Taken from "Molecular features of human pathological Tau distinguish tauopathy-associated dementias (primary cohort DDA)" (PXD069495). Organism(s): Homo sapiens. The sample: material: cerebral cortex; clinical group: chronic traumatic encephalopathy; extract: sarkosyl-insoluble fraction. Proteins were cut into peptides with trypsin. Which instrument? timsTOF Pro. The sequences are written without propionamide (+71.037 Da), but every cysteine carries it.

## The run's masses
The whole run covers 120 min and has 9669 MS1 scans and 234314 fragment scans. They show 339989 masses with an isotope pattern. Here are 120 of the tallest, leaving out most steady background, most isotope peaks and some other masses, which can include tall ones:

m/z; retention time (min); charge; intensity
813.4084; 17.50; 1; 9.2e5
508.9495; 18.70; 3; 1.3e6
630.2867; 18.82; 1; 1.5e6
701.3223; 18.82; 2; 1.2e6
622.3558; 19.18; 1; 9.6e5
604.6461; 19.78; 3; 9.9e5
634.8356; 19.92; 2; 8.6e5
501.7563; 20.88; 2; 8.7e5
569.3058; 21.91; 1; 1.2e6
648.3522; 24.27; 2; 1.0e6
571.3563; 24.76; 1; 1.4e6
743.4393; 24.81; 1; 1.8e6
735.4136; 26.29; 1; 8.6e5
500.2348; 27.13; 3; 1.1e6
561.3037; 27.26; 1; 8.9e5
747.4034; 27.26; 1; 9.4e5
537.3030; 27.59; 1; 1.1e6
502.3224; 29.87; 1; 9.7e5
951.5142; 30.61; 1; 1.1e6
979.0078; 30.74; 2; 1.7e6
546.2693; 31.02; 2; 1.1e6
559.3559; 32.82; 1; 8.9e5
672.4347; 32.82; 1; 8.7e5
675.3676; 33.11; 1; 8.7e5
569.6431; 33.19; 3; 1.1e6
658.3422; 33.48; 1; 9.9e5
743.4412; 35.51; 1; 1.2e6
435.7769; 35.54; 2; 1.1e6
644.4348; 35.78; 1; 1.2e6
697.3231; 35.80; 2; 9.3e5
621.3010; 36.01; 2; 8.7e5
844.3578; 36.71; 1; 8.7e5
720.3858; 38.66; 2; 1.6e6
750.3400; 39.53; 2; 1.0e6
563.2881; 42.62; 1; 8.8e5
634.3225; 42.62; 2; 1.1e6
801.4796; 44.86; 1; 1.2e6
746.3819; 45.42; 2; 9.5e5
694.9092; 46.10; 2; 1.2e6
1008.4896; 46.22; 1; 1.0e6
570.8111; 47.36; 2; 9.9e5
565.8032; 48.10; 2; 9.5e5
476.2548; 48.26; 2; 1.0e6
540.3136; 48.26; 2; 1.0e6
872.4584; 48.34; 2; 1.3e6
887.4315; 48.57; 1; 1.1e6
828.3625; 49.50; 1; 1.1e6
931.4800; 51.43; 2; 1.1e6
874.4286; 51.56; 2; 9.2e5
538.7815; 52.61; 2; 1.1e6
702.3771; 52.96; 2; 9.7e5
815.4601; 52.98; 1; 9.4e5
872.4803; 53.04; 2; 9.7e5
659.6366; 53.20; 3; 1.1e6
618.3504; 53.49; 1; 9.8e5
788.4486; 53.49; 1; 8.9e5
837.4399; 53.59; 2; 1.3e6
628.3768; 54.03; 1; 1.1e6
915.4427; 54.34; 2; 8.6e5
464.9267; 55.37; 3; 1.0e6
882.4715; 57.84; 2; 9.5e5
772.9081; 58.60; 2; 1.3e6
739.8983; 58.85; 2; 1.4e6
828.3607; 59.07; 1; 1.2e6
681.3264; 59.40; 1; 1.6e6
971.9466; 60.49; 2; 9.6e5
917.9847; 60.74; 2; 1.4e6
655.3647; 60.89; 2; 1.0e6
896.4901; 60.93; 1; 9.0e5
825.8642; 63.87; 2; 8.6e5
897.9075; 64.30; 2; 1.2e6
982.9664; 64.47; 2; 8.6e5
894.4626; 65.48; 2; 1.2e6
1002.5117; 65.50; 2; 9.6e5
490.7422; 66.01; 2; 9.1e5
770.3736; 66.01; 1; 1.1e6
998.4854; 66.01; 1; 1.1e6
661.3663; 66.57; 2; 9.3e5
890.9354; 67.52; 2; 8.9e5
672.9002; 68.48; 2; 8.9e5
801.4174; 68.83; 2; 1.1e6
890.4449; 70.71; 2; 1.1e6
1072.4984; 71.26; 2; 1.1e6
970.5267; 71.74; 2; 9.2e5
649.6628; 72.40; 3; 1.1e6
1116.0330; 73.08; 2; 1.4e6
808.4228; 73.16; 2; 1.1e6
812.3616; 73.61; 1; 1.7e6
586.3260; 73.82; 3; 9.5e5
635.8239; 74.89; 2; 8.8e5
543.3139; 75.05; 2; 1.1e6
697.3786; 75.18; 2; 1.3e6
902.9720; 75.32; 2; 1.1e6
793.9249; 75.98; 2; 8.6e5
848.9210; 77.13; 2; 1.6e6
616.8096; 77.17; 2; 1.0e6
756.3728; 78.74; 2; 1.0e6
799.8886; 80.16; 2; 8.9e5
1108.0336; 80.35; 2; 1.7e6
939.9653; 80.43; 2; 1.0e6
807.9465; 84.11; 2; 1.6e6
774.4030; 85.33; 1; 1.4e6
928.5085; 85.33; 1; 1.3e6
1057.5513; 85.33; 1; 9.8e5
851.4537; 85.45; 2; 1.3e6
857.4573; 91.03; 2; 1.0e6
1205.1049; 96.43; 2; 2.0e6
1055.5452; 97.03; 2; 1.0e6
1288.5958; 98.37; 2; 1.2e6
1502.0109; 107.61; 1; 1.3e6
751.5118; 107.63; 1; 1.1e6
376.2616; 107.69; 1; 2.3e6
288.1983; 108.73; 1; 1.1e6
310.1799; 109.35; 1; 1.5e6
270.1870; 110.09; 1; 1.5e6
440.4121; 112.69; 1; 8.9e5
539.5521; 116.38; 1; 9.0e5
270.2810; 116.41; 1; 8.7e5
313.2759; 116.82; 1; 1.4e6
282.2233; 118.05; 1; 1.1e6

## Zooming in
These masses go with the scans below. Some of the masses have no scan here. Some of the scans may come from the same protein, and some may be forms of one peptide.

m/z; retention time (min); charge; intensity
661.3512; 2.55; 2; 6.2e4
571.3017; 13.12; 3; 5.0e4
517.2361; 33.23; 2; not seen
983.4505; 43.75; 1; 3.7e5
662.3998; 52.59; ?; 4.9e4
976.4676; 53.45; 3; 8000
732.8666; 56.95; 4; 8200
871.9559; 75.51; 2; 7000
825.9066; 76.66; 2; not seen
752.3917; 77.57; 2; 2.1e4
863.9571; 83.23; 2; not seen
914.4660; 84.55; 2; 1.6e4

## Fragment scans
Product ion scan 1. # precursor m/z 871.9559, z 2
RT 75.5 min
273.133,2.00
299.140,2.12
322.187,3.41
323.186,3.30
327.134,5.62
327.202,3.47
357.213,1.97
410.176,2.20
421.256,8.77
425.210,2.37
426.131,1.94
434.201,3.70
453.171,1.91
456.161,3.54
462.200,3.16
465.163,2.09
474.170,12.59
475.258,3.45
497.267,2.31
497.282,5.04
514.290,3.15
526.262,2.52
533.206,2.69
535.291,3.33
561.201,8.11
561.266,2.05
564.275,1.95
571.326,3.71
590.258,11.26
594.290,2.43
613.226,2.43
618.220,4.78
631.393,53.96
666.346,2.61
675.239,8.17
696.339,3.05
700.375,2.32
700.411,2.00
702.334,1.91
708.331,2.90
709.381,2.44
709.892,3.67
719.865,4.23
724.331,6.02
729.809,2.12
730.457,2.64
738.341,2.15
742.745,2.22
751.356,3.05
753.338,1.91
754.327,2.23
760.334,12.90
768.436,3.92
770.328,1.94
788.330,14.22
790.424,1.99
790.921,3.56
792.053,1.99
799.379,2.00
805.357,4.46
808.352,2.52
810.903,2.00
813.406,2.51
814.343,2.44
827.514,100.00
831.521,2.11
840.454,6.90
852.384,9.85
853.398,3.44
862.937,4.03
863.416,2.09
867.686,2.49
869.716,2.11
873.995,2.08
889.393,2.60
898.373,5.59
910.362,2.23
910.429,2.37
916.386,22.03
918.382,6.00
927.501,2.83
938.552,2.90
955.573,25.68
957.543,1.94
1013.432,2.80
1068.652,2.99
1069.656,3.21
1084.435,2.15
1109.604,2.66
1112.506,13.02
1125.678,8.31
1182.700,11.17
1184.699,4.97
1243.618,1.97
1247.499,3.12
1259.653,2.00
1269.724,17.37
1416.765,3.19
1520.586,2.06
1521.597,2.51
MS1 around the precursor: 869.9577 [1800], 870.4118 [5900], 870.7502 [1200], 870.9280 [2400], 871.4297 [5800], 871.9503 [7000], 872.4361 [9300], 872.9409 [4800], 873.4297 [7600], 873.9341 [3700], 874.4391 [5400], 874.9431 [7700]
Marked peaks: 322.187 y2, 421.256 y3, 631.393 y5, 730.457 y6, 827.514 y7, 955.573 y8, 1068.652 y9, 1125.678 y10, 1182.700 y11, 1269.724 y12, 1416.765 y13, 790.424 y14^2, 327.134 b2, 474.170 b3, 561.201 b4, 618.220 b5, 675.239 b6, 788.330 b7, 916.386 b8, 1013.432 b9, 1112.506 b10, 938.552 y8-NH3, 700.375 y13-NH3^2, 456.161 b3-H2O, 724.331 b7-CH4SO, 852.384 b8-CH4SO, 898.373 b8-H2O, 299.140 a2, 533.206 a4, 760.334 a7, 862.937 parent-H2O^2, 790.921 y14^2 M+1, 1069.656 y9 M+1
Top candidate: YYM[Oxidation]SGGLQPVPIVFR, probability 0.99
Source protein: Pyruvate dehydrogenase E1 component subunit beta, mitochondrial (PDHB, P11177)

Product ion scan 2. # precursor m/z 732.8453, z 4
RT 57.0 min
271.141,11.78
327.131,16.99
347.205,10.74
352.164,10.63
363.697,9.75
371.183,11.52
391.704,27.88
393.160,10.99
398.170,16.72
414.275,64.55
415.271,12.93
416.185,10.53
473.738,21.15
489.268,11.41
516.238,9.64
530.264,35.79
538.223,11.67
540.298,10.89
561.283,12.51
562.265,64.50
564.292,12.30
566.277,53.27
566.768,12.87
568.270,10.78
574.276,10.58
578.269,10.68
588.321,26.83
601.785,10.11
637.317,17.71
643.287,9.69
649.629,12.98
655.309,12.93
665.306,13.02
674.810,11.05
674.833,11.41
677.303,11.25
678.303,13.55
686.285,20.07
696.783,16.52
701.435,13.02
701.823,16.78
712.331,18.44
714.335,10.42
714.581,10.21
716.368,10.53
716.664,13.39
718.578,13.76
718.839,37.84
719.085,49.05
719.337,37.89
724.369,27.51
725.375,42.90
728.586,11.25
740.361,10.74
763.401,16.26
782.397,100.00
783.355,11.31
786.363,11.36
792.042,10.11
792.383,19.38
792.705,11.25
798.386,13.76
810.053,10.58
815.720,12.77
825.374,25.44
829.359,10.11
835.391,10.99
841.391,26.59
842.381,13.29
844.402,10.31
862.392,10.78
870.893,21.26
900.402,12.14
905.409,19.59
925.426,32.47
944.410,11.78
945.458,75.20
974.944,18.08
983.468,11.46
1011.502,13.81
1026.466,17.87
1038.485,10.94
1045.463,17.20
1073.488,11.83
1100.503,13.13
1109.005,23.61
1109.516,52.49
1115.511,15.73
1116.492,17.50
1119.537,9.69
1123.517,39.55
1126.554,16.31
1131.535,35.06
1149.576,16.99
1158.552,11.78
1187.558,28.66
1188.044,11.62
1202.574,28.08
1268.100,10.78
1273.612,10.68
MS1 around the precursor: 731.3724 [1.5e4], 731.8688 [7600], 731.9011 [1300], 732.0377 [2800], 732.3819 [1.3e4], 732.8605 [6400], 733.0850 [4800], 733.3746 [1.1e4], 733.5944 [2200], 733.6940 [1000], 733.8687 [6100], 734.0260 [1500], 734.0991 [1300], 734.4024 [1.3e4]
Marked peaks: 414.275 y4, 588.321 y5, 725.375 y6, 782.397 y7, 391.704 y7^2, 945.458 y8, 1131.535 y9, 566.277 y9^2, 1202.574 y10, 601.785 y10^2, 1273.612 y11, 637.317 y11^2, 905.409 y15^2, 649.629 y16^3, 1073.488 y18^2, 1109.005 y19^2, 1158.552 y20^2, 844.402 y23^3, 925.426 y26^3, 718.578 y27^4, 327.131 b4, 398.170 b5, 712.331 b9, 783.355 b10, 1119.537 b13, 1100.503 y19-NH3^2, 538.223 b7-H2O, 728.586 parent-NH3^4, 271.141 internal-AAQ, 393.160 internal-CFA, 1109.516 y19^2 M+1
Top candidate: GPN[Deamidated]GASAGVAAQHSQCFAAWYGHCPGLK, probability 0.95
Source protein: Pyruvate dehydrogenase E1 component subunit beta, mitochondrial (PDHB, P11177)

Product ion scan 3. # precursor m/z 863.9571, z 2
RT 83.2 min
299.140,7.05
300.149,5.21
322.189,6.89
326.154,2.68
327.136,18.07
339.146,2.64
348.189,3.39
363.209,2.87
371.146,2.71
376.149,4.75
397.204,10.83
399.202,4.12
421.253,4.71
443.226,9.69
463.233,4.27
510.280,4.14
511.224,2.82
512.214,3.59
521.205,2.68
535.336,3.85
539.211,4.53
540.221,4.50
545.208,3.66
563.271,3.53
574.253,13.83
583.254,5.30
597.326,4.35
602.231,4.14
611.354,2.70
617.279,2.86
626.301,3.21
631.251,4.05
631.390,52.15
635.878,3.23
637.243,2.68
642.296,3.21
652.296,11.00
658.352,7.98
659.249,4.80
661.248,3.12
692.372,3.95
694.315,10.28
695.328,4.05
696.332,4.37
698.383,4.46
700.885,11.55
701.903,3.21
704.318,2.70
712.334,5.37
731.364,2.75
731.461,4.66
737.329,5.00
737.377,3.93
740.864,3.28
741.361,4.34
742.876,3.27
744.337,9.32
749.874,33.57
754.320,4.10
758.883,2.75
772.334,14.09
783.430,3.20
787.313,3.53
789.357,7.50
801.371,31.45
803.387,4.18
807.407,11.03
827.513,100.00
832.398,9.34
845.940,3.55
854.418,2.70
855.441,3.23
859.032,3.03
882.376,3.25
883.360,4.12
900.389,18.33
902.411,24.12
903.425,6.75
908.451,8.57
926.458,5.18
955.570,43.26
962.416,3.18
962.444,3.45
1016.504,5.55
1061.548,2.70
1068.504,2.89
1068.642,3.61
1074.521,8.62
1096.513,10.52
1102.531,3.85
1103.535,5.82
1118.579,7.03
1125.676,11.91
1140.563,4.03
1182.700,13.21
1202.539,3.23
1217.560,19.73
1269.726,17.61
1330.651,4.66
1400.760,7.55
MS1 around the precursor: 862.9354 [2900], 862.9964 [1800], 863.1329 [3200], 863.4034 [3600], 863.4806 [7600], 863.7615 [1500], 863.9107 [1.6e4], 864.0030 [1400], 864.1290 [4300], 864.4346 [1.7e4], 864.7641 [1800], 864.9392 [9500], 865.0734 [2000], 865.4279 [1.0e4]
Against scan 1, this peptide measures about 16.00 Da lighter. Recurring here: scan 1's y3, y5, y7, y8, y9, y10, y11 and y12. Shifted by that mass: scan 1's b4 to 545.208, b5 to 602.231, b6 to 659.249, b7 to 772.334, b8 to 900.389.
Marked peaks: 322.189 y2, 421.253 y3, 631.390 y5, 827.513 y7, 955.570 y8, 1068.642 y9, 1125.676 y10, 1182.700 y11, 1269.726 y12, 1400.760 y13, 700.885 y13^2, 327.136 b2, 545.208 b4, 602.231 b5, 659.249 b6, 772.334 b7, 900.389 b8, 1096.513 b10, 692.372 y13-NH3^2, 754.320 b7-H2O, 882.376 b8-H2O, 883.360 b8-NH3, 299.140 a2, 631.251 a6, 744.337 a7, 855.441 parent-NH3^2
Top candidate: YYMSGGLQPVPIVFR, probability 0.99
Source protein: Pyruvate dehydrogenase E1 component subunit beta, mitochondrial (PDHB, P11177)

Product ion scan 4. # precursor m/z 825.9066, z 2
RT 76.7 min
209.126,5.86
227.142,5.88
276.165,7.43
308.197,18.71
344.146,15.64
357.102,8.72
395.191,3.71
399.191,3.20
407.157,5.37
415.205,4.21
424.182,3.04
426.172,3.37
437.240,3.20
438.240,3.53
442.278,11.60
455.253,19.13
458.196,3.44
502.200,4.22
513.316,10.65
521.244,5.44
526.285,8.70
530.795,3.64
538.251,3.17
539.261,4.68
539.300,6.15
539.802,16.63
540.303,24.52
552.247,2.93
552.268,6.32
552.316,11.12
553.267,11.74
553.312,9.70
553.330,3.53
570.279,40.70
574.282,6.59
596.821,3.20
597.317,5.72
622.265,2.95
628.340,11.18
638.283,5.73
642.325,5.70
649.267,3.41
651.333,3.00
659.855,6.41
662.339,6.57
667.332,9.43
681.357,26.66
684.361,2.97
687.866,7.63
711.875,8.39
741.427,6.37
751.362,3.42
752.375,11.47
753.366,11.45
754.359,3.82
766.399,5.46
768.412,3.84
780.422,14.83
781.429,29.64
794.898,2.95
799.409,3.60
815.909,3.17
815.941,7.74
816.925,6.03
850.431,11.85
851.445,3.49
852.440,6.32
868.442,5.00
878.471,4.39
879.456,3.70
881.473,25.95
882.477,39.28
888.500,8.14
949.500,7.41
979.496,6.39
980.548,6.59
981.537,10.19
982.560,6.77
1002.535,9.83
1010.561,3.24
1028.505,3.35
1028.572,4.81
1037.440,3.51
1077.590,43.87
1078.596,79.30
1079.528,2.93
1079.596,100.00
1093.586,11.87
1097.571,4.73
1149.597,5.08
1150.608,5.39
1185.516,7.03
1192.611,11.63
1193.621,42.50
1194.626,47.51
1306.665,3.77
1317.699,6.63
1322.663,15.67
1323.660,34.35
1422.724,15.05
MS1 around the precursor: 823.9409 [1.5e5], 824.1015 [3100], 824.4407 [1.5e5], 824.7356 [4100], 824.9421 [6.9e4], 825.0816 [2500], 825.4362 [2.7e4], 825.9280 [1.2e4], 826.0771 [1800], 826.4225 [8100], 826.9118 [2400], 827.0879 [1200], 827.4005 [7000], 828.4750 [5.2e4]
Marked peaks: 442.278 y4, 513.316 y5, 628.340 y6, 741.427 y7, 888.500 y8, 1002.535 y9, 1149.597 y10, 1317.699 y12, 687.866 y13^2, 752.375 y14^2, 502.200 b5, 649.267 b6, 1150.608 y10 M+1
Top candidate: M[Oxidation]EGPAFNFLDAPAVR, probability 0.90
Source protein: Pyruvate dehydrogenase E1 component subunit beta, mitochondrial (PDHB, P11177)

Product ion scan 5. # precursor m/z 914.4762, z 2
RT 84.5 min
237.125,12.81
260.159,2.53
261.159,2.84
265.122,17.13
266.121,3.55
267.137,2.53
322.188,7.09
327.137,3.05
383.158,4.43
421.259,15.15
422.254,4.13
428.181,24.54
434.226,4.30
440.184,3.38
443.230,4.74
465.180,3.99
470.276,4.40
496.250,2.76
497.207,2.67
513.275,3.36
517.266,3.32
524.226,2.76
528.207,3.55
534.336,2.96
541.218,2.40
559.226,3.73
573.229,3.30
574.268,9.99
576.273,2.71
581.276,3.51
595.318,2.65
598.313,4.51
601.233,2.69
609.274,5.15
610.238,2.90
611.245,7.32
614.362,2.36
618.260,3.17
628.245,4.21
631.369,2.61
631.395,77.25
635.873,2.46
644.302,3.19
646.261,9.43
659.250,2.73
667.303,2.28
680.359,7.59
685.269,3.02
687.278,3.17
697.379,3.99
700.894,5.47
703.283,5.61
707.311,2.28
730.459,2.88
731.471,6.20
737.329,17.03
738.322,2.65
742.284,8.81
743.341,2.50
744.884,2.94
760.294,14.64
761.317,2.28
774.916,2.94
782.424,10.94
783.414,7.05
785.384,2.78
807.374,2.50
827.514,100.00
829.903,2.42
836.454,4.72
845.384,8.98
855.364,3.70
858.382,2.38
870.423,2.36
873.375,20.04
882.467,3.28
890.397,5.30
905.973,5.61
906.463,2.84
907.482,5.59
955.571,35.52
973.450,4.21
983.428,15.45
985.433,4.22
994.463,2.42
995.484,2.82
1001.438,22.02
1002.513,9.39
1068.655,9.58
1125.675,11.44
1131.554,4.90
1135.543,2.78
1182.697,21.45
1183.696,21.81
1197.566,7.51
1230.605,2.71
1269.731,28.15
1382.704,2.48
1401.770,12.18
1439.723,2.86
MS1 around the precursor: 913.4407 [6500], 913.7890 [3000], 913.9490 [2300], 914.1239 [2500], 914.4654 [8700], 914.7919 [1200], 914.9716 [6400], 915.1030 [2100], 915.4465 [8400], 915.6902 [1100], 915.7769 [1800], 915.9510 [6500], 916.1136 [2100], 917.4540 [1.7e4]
Relative to scan 3, this peptide measures about 101.04 Da heavier. Shared peaks include scan 3's y5, y7, y8, y9, y10, y11, y12 and y13^2. Shifted by that mass: scan 3's b2 to 428.181 (b3 here), b4 to 646.261 (b5 here), b5 to 703.283 (b6 here), b6 to 760.294 (b7 here), b7 to 873.375 (b8 here).
Marked peaks: 322.188 y2, 421.259 y3, 534.336 y4, 631.395 y5, 730.459 y6, 827.514 y7, 955.571 y8, 1068.655 y9, 1125.675 y10, 1182.697 y11, 1269.731 y12, 700.894 y13^2, 782.424 y14^2, 265.122 b2, 428.181 b3, 559.226 b4, 646.261 b5, 703.283 b6, 760.294 b7, 873.375 b8, 1001.438 b9, 1197.566 b11, 614.362 y5-NH3, 541.218 b4-H2O, 628.245 b5-H2O, 685.269 b6-H2O, 742.284 b7-H2O, 855.364 b8-H2O, 983.428 b9-H2O, 237.125 a2, 618.260 a5, 845.384 a8, 973.450 a9, 905.973 parent-NH3^2, 1183.696 y11 M+1
Top candidate: TYYMSGGLQPVPIVFR, probability 0.99
Source protein: Pyruvate dehydrogenase E1 component subunit beta, mitochondrial (PDHB, P11177)

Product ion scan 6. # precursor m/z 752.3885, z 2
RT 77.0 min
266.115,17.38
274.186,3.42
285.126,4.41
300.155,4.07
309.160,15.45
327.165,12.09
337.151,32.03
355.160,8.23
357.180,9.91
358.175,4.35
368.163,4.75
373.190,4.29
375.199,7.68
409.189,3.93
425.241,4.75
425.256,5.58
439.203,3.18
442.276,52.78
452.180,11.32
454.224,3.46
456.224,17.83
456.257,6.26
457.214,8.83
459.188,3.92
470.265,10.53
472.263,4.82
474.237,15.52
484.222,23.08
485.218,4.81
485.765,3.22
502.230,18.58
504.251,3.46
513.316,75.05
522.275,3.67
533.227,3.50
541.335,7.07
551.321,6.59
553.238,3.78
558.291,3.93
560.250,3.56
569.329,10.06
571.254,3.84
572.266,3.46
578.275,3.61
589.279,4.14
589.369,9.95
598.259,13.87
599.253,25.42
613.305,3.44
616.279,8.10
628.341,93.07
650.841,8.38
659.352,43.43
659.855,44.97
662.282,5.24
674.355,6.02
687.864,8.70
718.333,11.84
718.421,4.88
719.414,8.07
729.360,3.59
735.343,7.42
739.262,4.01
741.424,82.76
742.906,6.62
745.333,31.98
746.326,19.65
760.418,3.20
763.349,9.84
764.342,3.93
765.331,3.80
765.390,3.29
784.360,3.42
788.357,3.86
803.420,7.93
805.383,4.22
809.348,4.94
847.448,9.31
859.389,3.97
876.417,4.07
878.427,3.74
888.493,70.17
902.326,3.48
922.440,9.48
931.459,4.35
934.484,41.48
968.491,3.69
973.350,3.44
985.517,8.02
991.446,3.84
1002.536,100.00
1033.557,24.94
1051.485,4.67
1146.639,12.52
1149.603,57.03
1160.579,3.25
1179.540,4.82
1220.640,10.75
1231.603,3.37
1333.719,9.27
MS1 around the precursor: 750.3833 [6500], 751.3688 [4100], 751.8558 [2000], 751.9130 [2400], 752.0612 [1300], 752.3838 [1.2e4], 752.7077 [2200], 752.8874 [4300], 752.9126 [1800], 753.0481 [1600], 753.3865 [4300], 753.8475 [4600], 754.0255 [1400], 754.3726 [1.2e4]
Against scan 4, the neutral mass is about 147.04 Da lighter. The peaks in common include scan 4's y4, y5, y6, y7, y8, y9, y10 and y13^2. Shifted by that mass: scan 4's b5 to 355.160 (b4 here), b6 to 502.230 (b5 here).
Marked peaks: 274.186 y2, 442.276 y4, 513.316 y5, 628.341 y6, 741.424 y7, 888.493 y8, 1002.536 y9, 1149.603 y10, 1220.640 y11, 659.352 y12^2, 687.864 y13^2, 355.160 b4, 502.230 b5, 616.279 b6, 763.349 b7, 876.417 b8, 991.446 b9, 425.256 y4-NH3, 985.517 y9-NH3, 650.841 y12-NH3^2, 266.115 b3-H2O, 337.151 b4-H2O, 484.222 b5-H2O, 598.259 b6-H2O, 599.253 b6-NH3, 745.333 b7-H2O, 746.326 b7-NH3, 859.389 b8-NH3, 327.165 a4, 474.237 a5, 735.343 a7, 300.155 internal-LDA, 409.189 internal-FNF, 659.855 y12^2 M+1
Top candidate: EGPAFNFLDAPAVR, probability 0.99
Source protein: Pyruvate dehydrogenase E1 component subunit beta, mitochondrial (PDHB, P11177)

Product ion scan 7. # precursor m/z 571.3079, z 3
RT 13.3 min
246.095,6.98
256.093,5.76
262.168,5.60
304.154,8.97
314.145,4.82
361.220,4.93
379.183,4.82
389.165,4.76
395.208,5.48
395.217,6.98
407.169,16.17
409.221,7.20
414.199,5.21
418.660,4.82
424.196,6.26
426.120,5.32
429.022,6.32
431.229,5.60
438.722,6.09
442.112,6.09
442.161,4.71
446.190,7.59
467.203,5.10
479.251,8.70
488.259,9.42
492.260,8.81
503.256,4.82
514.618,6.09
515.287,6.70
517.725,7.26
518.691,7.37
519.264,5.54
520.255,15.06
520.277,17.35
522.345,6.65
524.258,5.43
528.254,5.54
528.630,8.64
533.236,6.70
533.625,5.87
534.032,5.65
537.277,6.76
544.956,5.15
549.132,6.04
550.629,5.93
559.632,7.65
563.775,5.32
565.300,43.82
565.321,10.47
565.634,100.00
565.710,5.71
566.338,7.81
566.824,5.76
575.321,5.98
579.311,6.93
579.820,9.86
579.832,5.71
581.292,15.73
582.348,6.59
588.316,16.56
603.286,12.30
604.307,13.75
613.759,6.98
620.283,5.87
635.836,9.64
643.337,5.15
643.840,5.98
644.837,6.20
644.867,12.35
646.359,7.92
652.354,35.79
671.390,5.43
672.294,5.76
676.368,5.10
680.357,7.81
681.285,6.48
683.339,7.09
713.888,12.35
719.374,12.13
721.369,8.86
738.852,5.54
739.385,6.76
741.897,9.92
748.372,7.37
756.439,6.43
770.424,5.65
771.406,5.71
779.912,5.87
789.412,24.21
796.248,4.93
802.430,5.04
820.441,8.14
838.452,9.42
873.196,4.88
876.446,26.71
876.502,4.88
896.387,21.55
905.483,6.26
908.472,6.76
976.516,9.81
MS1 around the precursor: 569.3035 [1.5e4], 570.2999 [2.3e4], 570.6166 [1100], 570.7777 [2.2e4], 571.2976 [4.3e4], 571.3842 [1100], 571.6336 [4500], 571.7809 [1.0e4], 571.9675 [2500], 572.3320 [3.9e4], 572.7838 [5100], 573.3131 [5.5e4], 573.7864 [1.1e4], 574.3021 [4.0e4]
Marked peaks: 409.221 y4, 565.321 y5, 652.354 y6, 789.412 y7, 395.208 y7^2, 876.446 y8, 438.722 y8^2, 488.259 y9^2, 588.316 y11^2, 644.867 y12^2, 424.196 b4, 537.277 b5, 771.406 y7-H2O, 479.251 y9-H2O^2, 579.311 y11-H2O^2, 407.169 b4-NH3, 519.264 b5-H2O, 520.255 b5-NH3, 719.374 b7-H2O, 905.483 b9-H2O, 643.337 b12-H2O^2, 643.840 b12-NH3^2, 741.897 b14-NH3^2, 565.300 parent-H2O^3, 565.634 parent-NH3^3
Top candidate: QGTHITVVSHSRPVGH, probability 0.99
Source protein: Pyruvate dehydrogenase E1 component subunit beta, mitochondrial (PDHB, P11177)

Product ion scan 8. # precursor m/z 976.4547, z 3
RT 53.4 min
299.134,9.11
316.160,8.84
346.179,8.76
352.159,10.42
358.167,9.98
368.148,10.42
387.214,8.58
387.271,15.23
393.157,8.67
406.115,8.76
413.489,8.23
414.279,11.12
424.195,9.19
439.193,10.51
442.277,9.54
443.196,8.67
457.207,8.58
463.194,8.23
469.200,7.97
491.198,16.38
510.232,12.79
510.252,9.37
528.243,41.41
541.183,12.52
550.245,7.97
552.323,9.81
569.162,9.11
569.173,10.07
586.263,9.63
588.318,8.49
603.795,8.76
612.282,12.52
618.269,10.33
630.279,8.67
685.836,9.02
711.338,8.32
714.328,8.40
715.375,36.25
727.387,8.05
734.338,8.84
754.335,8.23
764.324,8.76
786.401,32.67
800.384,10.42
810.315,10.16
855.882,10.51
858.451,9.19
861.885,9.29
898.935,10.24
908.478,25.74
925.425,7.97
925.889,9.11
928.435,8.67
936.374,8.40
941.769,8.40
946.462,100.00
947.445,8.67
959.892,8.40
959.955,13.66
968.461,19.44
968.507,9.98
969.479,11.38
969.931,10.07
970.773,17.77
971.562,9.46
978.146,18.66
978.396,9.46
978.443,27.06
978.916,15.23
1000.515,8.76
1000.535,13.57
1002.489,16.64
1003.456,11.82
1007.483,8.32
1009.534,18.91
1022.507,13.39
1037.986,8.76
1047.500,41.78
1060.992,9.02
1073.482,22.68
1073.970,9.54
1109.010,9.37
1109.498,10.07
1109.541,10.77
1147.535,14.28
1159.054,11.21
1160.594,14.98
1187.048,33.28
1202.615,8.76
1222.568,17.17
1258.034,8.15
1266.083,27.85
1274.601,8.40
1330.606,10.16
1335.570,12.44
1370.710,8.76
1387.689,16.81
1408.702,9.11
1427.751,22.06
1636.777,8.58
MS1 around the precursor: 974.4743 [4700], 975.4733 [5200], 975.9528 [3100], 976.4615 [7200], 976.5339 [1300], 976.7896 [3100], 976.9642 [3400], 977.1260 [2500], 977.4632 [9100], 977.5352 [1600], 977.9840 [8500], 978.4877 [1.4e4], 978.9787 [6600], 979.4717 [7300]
Relative to scan 2, this peptide measures about 1.01 Da lighter. Shared peaks include scan 2's y4, y5 and y19^2. Shifted by that mass: scan 2's b9 to 711.338.
Marked peaks: 414.279 y4, 588.318 y5, 861.885 y14^2, 1037.986 y17^2, 1109.010 y19^2, 1187.048 y21^2, 1222.568 y22^2, 1266.083 y23^2, 612.282 b8, 711.338 b9, 754.335 b16^2, 1073.482 b21^2, 928.435 y8-NH3, 970.773 parent-NH3^3
Top candidate: GPNGASAGVAAQHSQCFAAWYGHCPGLK, probability 0.90
Source protein: Pyruvate dehydrogenase E1 component subunit beta, mitochondrial (PDHB, P11177)

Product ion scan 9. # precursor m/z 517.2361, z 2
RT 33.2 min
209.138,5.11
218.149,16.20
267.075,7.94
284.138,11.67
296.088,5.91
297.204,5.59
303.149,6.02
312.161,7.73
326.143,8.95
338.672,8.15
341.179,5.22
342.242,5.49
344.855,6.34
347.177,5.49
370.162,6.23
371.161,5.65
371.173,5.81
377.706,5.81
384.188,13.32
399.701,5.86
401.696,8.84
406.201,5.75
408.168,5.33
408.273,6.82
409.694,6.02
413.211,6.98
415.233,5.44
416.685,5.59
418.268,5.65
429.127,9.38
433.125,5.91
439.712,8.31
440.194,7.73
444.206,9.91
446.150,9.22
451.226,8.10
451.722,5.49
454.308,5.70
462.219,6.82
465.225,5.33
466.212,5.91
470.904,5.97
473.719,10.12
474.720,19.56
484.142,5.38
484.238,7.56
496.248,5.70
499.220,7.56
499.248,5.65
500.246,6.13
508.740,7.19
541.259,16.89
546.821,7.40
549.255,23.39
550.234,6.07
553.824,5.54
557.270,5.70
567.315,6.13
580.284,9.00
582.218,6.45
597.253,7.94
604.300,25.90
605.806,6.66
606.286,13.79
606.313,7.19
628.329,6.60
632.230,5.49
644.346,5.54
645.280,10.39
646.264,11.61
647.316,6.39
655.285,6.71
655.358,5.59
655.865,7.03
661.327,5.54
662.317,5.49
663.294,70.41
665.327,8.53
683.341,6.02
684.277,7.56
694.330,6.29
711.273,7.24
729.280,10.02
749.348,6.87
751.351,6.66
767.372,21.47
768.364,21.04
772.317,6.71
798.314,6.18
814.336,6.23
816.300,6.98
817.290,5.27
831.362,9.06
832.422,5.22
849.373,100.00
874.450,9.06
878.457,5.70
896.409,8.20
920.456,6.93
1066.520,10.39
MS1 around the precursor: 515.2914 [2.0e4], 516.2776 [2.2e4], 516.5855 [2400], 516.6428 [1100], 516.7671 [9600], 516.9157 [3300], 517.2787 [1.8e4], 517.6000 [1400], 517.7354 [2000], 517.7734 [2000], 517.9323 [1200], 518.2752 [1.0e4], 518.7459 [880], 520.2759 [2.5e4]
Marked peaks: 218.149 y2, 462.219 y4, 549.255 y5, 663.294 y6, 849.373 y7, 473.719 y8^2, 371.173 b3, 816.300 b7, 444.206 y4-H2O, 645.280 y6-H2O, 646.264 y6-NH3, 831.362 y7-H2O, 416.685 y7-NH3^2, 798.314 b7-H2O, 446.150 internal-NSED, 729.280 internal-PWNSED
Top candidate: SPWNSEDAK, probability 0.99
Source protein: Pyruvate dehydrogenase E1 component subunit beta, mitochondrial (PDHB, P11177)

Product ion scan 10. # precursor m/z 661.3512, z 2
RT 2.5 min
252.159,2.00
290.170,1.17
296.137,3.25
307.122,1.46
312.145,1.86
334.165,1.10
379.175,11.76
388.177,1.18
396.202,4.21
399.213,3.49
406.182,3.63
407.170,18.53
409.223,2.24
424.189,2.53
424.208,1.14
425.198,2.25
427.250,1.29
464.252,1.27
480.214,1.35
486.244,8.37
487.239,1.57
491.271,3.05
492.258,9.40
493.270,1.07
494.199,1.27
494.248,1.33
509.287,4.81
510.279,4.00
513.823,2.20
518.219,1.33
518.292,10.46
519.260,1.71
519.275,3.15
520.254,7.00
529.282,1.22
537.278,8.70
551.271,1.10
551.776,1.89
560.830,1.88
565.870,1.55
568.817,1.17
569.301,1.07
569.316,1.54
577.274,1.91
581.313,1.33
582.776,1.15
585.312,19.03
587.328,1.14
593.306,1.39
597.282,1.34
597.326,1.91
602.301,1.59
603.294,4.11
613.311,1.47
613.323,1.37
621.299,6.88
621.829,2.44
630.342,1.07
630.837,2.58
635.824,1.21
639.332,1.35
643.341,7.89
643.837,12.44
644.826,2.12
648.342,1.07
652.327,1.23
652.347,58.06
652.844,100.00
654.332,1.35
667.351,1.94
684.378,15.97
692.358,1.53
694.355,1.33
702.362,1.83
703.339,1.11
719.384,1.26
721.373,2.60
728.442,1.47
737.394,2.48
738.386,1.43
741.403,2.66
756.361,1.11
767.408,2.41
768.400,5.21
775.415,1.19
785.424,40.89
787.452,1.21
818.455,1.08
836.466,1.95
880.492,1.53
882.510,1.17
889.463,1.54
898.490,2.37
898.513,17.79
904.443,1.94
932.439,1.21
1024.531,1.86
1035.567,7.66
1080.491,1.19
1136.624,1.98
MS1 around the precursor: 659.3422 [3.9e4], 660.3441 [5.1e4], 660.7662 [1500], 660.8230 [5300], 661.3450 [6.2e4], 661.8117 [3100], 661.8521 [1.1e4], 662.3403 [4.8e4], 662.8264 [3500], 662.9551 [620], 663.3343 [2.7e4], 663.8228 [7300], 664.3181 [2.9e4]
Relative to scan 7, the neutral mass is about 390.21 Da lighter. Shared peaks include scan 7's b4 and b5. Shifted by that mass: scan 7's y8 to 486.244 (y4 here).
Marked peaks: 399.213 y3, 486.244 y4, 585.312 y5, 684.378 y6, 785.424 y7, 898.513 y8, 1035.567 y9, 518.292 y9^2, 1136.624 y10, 568.817 y10^2, 597.326 y11^2, 424.189 b4, 537.278 b5, 737.394 b7, 836.466 b8, 667.351 y6-NH3, 767.408 y7-H2O, 768.400 y7-NH3, 880.492 y8-H2O, 509.287 y9-H2O^2, 406.182 b4-H2O, 407.170 b4-NH3, 519.260 b5-H2O, 520.254 b5-NH3, 621.299 b6-NH3, 719.384 b7-H2O, 818.455 b8-H2O, 396.202 a4, 652.347 parent-H2O^2, 652.844 parent-NH3^2, 296.137 internal-GTH, 409.223 internal-GTHI, 569.316 y10^2 M+1
Top candidate: QGTHITVVSHSR, probability 0.99
Source protein: Pyruvate dehydrogenase E1 component subunit beta, mitochondrial (PDHB, P11177)

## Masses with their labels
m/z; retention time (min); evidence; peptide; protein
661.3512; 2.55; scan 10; QGTHITVVSHSR; PDHB
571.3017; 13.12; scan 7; QGTHITVVSHSRPVGH; PDHB
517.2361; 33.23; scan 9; SPWNSEDAK; PDHB
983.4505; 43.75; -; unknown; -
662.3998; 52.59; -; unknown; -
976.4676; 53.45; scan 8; GPNGASAGVAAQHSQCFAAWYGHCPGLK; PDHB
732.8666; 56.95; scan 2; GPN[Deamidated]GASAGVAAQHSQCFAAWYGHCPGLK; PDHB
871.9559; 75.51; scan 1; YYM[Oxidation]SGGLQPVPIVFR; PDHB
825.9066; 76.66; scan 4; M[Oxidation]EGPAFNFLDAPAVR; PDHB
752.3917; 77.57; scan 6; EGPAFNFLDAPAVR; PDHB
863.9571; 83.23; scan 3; YYMSGGLQPVPIVFR; PDHB
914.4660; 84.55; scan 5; TYYMSGGLQPVPIVFR; PDHB

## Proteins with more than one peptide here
- Scans 1, 2, 3, 4, 5, 6, 7, 8, 9 and 10: 8 peptides of Pyruvate dehydrogenase E1 component subunit beta, mitochondrial (PDHB, P11177). These scans cover residues 130-173, 176-184, 233-248 and 310-324 of its 359 residues.